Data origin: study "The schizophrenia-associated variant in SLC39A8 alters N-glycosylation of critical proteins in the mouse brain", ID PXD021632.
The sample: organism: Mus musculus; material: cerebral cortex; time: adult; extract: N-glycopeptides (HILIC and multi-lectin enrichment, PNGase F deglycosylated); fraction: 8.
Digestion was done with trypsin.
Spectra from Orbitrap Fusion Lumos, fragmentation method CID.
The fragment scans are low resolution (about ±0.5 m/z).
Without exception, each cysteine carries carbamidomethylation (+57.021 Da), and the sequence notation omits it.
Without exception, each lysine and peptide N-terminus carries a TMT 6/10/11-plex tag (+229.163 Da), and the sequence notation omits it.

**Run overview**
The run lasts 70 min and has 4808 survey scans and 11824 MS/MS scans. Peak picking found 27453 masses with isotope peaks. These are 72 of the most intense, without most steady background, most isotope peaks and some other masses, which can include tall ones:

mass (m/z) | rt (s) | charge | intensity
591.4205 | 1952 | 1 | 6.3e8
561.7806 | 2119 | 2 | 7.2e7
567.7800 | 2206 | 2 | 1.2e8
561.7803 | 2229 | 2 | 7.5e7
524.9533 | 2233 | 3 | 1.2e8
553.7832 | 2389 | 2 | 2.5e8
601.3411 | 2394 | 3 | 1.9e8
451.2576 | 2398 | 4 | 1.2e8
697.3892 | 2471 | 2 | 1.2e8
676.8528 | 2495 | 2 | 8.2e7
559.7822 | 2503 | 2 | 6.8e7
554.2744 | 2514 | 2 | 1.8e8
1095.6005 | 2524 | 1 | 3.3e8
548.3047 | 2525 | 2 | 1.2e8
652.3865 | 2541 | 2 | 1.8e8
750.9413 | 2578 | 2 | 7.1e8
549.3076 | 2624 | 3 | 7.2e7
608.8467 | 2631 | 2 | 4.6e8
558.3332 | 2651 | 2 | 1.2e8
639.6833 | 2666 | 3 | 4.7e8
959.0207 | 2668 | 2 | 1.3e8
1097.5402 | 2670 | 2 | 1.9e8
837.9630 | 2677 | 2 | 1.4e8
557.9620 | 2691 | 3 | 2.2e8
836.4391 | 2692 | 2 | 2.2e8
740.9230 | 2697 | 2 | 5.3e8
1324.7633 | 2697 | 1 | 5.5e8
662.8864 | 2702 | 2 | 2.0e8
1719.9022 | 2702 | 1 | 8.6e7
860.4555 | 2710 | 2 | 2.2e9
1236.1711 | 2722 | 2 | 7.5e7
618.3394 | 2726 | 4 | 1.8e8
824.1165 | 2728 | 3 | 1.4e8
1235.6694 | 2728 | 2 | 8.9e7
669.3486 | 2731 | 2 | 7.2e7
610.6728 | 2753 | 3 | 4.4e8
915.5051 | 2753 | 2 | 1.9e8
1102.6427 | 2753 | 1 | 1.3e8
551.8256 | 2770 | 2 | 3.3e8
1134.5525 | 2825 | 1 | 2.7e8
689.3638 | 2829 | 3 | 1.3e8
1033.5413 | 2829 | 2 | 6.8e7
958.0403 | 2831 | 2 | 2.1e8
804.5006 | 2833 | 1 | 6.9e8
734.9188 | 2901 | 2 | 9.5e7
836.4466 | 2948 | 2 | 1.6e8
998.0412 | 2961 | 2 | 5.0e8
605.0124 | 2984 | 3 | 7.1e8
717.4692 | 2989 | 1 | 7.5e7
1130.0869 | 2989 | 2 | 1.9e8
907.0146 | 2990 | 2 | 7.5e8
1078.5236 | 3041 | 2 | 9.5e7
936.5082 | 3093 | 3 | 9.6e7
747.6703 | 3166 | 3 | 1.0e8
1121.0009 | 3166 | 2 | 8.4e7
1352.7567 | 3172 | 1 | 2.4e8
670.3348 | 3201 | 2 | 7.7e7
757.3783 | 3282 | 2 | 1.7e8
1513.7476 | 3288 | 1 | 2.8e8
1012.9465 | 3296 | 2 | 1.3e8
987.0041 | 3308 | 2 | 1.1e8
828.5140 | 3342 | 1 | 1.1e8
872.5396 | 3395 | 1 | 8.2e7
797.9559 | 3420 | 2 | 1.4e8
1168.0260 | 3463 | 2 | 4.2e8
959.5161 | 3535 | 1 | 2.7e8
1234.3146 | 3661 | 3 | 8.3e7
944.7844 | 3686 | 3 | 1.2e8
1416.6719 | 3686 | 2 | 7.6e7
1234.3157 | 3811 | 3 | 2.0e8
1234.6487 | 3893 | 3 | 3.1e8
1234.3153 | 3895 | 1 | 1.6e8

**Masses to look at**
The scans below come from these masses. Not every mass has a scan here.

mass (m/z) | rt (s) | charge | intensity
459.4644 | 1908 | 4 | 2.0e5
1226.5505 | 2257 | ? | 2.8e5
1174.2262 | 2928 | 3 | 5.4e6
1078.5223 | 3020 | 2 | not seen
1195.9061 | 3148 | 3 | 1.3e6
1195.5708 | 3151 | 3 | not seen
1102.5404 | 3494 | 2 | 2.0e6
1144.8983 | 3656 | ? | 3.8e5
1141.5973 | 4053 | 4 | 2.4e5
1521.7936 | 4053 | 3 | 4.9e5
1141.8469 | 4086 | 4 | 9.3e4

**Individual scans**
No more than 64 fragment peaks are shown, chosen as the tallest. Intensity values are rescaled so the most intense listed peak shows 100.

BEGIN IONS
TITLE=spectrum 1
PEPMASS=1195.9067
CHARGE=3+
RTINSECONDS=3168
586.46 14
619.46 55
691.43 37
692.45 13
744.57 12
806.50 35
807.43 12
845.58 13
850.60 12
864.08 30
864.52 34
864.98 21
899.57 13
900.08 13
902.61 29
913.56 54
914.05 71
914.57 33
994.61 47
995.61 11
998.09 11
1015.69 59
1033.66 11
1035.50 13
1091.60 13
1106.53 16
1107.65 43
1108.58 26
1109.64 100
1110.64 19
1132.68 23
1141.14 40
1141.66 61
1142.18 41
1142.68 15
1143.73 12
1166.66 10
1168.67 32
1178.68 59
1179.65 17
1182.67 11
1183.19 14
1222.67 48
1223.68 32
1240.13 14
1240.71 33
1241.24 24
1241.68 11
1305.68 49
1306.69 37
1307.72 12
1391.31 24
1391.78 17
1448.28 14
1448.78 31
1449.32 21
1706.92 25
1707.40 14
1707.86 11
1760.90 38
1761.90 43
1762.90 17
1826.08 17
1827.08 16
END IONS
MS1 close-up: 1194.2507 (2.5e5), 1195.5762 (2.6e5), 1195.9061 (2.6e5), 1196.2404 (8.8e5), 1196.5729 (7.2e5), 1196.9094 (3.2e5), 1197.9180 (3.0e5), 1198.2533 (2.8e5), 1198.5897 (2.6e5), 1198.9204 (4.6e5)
Match: IGYWNEDDKFVPAATDAQAGGDN[Deamidated]SSVQN[Deamidated]R - 70%; or IGYWNEDDKFVPAATDAQAGGDN[Deamidated]SSVQ[Deamidated]NR - 15%
Same sequence; the site is what is uncertain.
Identified fragments for the leading candidate: 586.46 is y_5-H2O, 691.43 is y_6, 692.45 is y_6 13C, 806.50 is y_7, 807.43 is y_7 13C, 845.58 is b_5-H2O, 864.08 is b_10^2+, 913.56 is b_11^2+, 1035.50 is y_10, 1106.53 is y_11, 1107.65 is b_7, 1108.58 is b_7 13C, 1141.14 is b_16^2+, 1182.67 is y_21^2+, 1222.67 is b_8, 1223.68 is b_8 13C, 1240.13 is y_22^2+, 1305.68 is y_13, 1306.69 is y_13 13C, 1448.28 is b_23^2+, 1760.90 is y_18, 1761.90 is y_18 13C, 1826.08 is b_11, 1827.08 is b_11 13C

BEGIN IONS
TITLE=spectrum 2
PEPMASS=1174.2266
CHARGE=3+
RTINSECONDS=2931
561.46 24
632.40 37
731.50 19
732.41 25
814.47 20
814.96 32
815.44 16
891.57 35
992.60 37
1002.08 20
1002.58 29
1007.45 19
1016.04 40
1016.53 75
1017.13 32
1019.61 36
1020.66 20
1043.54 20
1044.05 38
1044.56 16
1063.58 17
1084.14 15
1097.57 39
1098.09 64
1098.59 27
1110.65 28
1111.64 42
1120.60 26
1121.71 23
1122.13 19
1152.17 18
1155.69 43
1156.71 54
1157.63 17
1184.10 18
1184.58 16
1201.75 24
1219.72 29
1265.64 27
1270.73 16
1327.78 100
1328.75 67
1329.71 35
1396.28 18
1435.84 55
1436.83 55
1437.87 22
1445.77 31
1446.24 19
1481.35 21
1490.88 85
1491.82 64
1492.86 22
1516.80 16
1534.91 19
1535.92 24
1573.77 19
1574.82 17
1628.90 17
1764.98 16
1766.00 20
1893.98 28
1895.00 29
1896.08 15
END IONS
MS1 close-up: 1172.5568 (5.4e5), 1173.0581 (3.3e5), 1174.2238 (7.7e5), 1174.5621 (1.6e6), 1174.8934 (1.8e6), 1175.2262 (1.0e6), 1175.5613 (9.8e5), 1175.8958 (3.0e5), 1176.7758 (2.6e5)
Match: STEGQSSLTVTN[Deamidated]VTEEHYGN[Deamidated]YTCVAANK - 95%
Identified fragments: 561.46 is y_3, 632.40 is y_4, 731.50 is y_5, 732.41 is b_5, 814.47 is y_12^2+, 891.57 is y_6, 992.60 is y_7, 1002.58 is b_8-NH3, 1016.04 is b_17^2+, 1019.61 is b_8, 1020.66 is b_8 13C, 1043.54 is y_16^2+, 1097.57 is b_18^2+, 1120.60 is b_9, 1121.71 is b_9 13C, 1155.69 is y_8, 1201.75 is b_10-H2O, 1219.72 is b_10, 1270.73 is y_9, 1327.78 is y_10, 1328.75 is y_10 13C, 1435.84 is b_12, 1490.88 is y_11, 1491.82 is y_11 13C, 1534.91 is b_13, 1764.98 is b_15, 1766.00 is b_15 13C, 1893.98 is b_16, 1895.00 is b_16 13C

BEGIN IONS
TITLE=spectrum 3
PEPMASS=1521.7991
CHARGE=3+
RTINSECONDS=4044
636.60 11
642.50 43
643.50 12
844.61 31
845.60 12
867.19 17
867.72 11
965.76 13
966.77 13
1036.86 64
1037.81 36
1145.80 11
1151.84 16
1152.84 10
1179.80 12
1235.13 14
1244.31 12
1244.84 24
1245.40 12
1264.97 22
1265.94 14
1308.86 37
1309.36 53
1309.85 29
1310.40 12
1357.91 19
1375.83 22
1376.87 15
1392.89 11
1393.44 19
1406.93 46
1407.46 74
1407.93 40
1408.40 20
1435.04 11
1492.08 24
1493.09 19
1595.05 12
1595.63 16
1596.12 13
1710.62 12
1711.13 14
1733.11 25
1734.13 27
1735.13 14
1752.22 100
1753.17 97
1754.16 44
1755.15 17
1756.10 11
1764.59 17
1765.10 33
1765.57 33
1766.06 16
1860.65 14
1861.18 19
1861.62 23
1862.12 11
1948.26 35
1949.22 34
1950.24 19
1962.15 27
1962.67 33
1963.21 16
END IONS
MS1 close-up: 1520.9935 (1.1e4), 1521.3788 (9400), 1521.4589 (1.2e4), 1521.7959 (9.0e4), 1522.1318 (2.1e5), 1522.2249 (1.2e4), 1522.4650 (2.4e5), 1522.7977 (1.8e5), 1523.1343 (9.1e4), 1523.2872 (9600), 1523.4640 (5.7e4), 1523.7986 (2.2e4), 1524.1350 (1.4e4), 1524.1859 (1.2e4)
Match: APEDSN[Deamidated]TTVTEKPTLGQEEEPVPYGGILDASLELFK - 80%
Identified fragments: 636.60 is y_3, 642.50 is b_4, 643.50 is b_4 13C, 844.61 is b_6, 845.60 is b_6 13C, 867.19 is b_12^2+, 965.76 is y_6, 1036.86 is y_7, 1037.81 is y_7 13C, 1145.80 is b_9, 1151.84 is y_8, 1152.84 is y_8 13C, 1179.80 is b_18^2+, 1244.31 is b_19^2+, 1264.97 is y_9, 1265.94 is y_9 13C, 1308.86 is b_20^2+, 1375.83 is b_11, 1376.87 is b_11 13C, 1406.93 is b_22^2+, 1435.04 is y_11, 1492.08 is y_12, 1493.09 is y_12 13C, 1595.05 is y_25^2+, 1733.11 is b_12, 1752.22 is y_14, 1753.17 is y_14 13C, 1764.59 is b_29^2+, 1860.65 is y_30^2+, 1948.26 is y_16, 1949.22 is y_16 13C

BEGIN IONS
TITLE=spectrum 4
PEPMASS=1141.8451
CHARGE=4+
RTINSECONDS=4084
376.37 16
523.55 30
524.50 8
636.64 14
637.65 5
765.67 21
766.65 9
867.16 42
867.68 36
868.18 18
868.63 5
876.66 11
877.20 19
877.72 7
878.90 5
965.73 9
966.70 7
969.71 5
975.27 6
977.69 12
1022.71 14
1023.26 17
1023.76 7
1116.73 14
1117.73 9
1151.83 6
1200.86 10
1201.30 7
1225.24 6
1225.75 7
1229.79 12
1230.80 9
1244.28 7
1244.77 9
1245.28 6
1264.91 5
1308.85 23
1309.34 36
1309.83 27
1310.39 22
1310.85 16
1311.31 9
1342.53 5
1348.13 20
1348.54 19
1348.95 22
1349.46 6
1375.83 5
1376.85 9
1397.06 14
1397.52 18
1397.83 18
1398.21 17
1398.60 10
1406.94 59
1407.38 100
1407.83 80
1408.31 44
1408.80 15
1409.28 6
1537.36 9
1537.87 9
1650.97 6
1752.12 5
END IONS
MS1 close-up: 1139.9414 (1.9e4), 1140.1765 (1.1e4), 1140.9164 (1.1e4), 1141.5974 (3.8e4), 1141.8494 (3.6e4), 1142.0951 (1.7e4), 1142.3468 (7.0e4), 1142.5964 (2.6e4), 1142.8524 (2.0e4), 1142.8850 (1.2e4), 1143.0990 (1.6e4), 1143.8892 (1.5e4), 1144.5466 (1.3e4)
Match: APEDSN[Deamidated]TTVTEKPTLGQ[Deamidated]EEEPVPYGGILDASLELFK - 55%; or APEDSN[Deamidated]TTVTEKPTLGQEEEPVPYGGILDASLELFK via the M+1 peak - 20%
The extra dalton could be deamidation or an isotope peak.
Identified fragments for the leading candidate: 376.37 is y_1, 523.55 is y_2, 524.50 is y_2 13C, 636.64 is y_3, 637.65 is y_3 13C, 765.67 is y_4, 766.65 is y_4 13C, 867.16 is b_12^2+, 876.66 is y_14^2+, 965.73 is y_6, 966.70 is y_6 13C, 1022.71 is b_15^2+, 1151.83 is y_8, 1229.79 is b_10-NH3, 1230.80 is b_10-NH3 13C, 1244.77 is b_19^2+, 1264.91 is y_9, 1308.85 is y_32^3+ or y_22-H2O^2+, 1309.34 is b_20^2+, 1348.95 is b_21-H2O^2+, 1375.83 is b_11, 1407.38 is b_22^2+, 1537.36 is b_24^2+, 1752.12 is y_14

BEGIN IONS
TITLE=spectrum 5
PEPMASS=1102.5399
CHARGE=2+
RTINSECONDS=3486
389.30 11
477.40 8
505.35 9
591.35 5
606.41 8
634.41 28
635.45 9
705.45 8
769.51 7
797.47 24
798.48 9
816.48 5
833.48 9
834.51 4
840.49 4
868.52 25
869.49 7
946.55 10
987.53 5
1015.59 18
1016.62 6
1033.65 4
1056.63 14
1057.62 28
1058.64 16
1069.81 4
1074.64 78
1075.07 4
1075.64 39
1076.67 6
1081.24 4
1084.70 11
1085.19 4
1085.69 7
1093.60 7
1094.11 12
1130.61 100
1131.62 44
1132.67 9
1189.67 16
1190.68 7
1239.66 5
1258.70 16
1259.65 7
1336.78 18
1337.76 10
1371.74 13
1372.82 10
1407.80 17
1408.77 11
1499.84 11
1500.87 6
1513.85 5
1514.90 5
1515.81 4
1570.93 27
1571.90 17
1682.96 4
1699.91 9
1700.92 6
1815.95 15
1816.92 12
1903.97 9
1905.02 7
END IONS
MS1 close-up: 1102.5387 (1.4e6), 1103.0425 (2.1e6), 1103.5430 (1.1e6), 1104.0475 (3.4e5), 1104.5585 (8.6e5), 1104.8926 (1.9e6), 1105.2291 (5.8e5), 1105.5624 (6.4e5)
Match: AGFEYAFDQLQNSN[Deamidated]ITR - 98%
Identified fragments: 389.30 is y_3, 477.40 is a_3, 505.35 is b_3, 591.35 is y_5, 606.41 is a_4, 634.41 is b_4, 635.45 is b_4 13C, 705.45 is y_6, 769.51 is a_5, 797.47 is b_5, 798.48 is b_5 13C, 816.48 is y_7-NH3, 833.48 is y_7, 834.51 is y_7 13C, 840.49 is a_6, 868.52 is b_6, 869.49 is b_6 13C, 946.55 is y_8, 987.53 is a_7, 1015.59 is b_7, 1016.62 is b_7 13C, 1056.63 is y_9-H2O, 1057.62 is y_9-NH3, 1058.64 is y_9-NH3 13C, 1074.64 is y_9, 1093.60 is precursor-H2O^2+, 1130.61 is b_8, 1131.62 is b_8 13C, 1189.67 is y_10, 1190.68 is y_10 13C, 1258.70 is b_9, 1259.65 is b_9 13C, 1336.78 is y_11, 1337.76 is y_11 13C, 1371.74 is b_10, 1372.82 is b_10 13C, 1407.80 is y_12, 1408.77 is y_12 13C, 1499.84 is b_11, 1500.87 is b_11 13C, 1570.93 is y_13, 1571.90 is y_13 13C, 1699.91 is y_14, 1700.92 is b_13, 1815.95 is b_14, 1816.92 is b_14 13C, 1903.97 is y_16, 1905.02 is y_16 13C

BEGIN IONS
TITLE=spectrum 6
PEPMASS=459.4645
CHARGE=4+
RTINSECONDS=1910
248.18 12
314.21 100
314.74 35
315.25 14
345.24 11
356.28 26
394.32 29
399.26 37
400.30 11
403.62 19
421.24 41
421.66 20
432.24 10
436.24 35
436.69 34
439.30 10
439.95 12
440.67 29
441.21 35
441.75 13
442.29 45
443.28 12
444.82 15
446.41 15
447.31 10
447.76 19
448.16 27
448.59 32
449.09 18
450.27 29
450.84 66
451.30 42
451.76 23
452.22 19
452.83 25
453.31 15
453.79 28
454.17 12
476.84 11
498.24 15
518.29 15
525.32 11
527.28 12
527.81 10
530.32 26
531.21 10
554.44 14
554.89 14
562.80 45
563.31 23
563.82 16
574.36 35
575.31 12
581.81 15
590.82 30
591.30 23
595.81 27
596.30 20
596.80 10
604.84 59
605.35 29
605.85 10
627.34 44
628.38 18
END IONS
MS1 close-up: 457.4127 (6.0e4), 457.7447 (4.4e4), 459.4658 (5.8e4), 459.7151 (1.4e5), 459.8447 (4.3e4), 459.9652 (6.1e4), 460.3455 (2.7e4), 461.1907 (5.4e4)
Match: N[Deamidated]GTAHGN[Deamidated]STHPMHSR - 98%
Identified fragments: 345.24 is b_1, 399.26 is y_3, 400.30 is y_3 13C, 436.24 is b_11^3+, 442.29 is b_7^2+, 476.84 is y_8^2+ or b_8-H2O^2+, 530.32 is y_4, 531.21 is y_4 13C, 562.80 is y_10^2+, 574.36 is b_4, 575.31 is b_4 13C, 604.84 is b_10^2+, 627.34 is y_5, 628.38 is y_5 13C

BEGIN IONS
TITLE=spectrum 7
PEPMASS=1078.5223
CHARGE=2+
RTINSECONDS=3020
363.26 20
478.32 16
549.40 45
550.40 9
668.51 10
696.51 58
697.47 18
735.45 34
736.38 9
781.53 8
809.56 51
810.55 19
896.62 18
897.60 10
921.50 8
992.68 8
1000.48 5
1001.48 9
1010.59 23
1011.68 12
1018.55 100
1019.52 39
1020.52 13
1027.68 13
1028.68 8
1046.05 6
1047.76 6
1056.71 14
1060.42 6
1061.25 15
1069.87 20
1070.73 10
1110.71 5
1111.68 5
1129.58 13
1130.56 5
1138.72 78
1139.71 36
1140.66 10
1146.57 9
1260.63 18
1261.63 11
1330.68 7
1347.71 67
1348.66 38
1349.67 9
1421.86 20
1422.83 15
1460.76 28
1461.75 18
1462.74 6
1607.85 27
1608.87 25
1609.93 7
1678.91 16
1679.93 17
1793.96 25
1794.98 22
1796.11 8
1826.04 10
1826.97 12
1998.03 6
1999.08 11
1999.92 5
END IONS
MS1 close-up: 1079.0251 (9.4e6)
Match: unidentified

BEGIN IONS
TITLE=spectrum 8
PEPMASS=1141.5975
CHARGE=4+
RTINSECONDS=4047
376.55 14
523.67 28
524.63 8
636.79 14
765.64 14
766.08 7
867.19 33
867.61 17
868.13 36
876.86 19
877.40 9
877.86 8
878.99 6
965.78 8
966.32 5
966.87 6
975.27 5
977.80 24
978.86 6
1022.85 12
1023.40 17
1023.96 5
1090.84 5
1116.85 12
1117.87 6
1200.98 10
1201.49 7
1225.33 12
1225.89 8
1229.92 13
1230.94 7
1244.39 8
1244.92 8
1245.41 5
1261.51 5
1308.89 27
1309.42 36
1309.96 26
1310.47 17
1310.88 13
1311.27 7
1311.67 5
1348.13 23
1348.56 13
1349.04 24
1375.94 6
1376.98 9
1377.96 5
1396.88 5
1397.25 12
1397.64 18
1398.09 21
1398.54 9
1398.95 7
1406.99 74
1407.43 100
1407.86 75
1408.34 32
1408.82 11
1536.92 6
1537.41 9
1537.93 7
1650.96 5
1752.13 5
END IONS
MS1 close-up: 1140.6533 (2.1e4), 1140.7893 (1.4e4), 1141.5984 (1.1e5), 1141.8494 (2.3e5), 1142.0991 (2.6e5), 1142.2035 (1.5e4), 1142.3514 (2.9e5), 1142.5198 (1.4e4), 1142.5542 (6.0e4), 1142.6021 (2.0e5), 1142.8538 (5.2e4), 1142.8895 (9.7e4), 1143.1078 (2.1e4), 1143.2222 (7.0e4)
Match: APEDSN[Deamidated]TTVTEKPTLGQEEEPVPYGGILDASLELFK - 70%
Identified fragments: 376.55 is y_1, 523.67 is y_2, 524.63 is y_2 13C, 636.79 is y_3, 765.64 is y_4, 867.19 is b_12^2+, 876.86 is y_14^2+, 965.78 is y_6, 966.32 is b_14^2+, 1022.85 is b_15^2+, 1229.92 is b_10-NH3, 1230.94 is b_10-NH3 13C, 1244.39 is b_19^2+, 1348.56 is b_21-H2O^2+, 1375.94 is b_11, 1398.09 is b_22-H2O^2+, 1406.99 is b_22^2+, 1536.92 is b_24^2+, 1752.13 is y_14

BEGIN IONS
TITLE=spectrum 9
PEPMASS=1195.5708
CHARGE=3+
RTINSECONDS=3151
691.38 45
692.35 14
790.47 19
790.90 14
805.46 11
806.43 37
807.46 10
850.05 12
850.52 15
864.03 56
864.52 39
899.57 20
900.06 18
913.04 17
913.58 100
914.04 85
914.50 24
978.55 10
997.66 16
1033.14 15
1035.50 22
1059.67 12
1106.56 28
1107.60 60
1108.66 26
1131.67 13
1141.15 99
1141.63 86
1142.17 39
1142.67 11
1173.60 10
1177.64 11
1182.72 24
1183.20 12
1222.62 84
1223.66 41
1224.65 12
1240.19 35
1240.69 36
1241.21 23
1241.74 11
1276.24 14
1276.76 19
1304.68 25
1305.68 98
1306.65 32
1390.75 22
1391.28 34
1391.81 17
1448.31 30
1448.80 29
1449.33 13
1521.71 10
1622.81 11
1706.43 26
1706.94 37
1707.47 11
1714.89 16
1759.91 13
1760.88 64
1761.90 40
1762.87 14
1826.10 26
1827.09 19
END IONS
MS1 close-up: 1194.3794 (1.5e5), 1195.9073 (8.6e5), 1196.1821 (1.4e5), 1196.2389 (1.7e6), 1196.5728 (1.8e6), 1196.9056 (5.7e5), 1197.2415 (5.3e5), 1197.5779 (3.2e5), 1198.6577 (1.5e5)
Match: IGYWNEDDKFVPAATDAQAGGDN[Deamidated]SSVQNR - 40%; or IGYWNEDDKFVPAATDAQAGGDNSSVQN[Deamidated]R - 35%; or IGYWNEDDKFVPAATDAQAGGDNSSVQ[Deamidated]NR - 10%
Same sequence; the site is what is uncertain.
Identified fragments for the leading candidate: 790.47 is b_9^2+, 805.46 is y_7, 864.03 is b_10^2+, 913.58 is b_11^2+, 997.66 is b_13^2+, 1033.14 is b_14^2+, 1107.60 is b_7, 1108.66 is b_7 13C, 1141.15 is b_16^2+, 1222.62 is b_8, 1223.66 is b_8 13C, 1240.69 is b_18^2+, 1276.24 is b_19^2+, 1304.68 is y_13 or b_20^2+, 1390.75 is b_22^2+, 1448.31 is b_23^2+, 1759.91 is y_18, 1826.10 is b_11, 1827.09 is b_11 13C

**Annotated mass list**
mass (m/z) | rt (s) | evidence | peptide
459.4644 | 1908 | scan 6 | N[Deamidated]GTAHGN[Deamidated]STHPMHSR
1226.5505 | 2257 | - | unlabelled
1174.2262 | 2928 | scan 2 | STEGQSSLTVTN[Deamidated]VTEEHYGN[Deamidated]YTCVAANK
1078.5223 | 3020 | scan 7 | unlabelled
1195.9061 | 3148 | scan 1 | IGYWNEDDKFVPAATDAQAGGDN[Deamidated]SSVQN[Deamidated]R (site uncertain)
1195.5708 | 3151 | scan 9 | IGYWNEDDKFVPAATDAQAGGDN[Deamidated]SSVQNR (site uncertain)
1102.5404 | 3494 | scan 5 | AGFEYAFDQLQNSN[Deamidated]ITR
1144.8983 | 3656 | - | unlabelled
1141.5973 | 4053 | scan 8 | APEDSN[Deamidated]TTVTEKPTLGQEEEPVPYGGILDASLELFK (uncertain)
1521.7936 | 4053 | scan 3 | APEDSN[Deamidated]TTVTEKPTLGQEEEPVPYGGILDASLELFK (uncertain)
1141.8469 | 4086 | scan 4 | APEDSN[Deamidated]TTVTEKPTLGQ[Deamidated]EEEPVPYGGILDASLELFK (uncertain)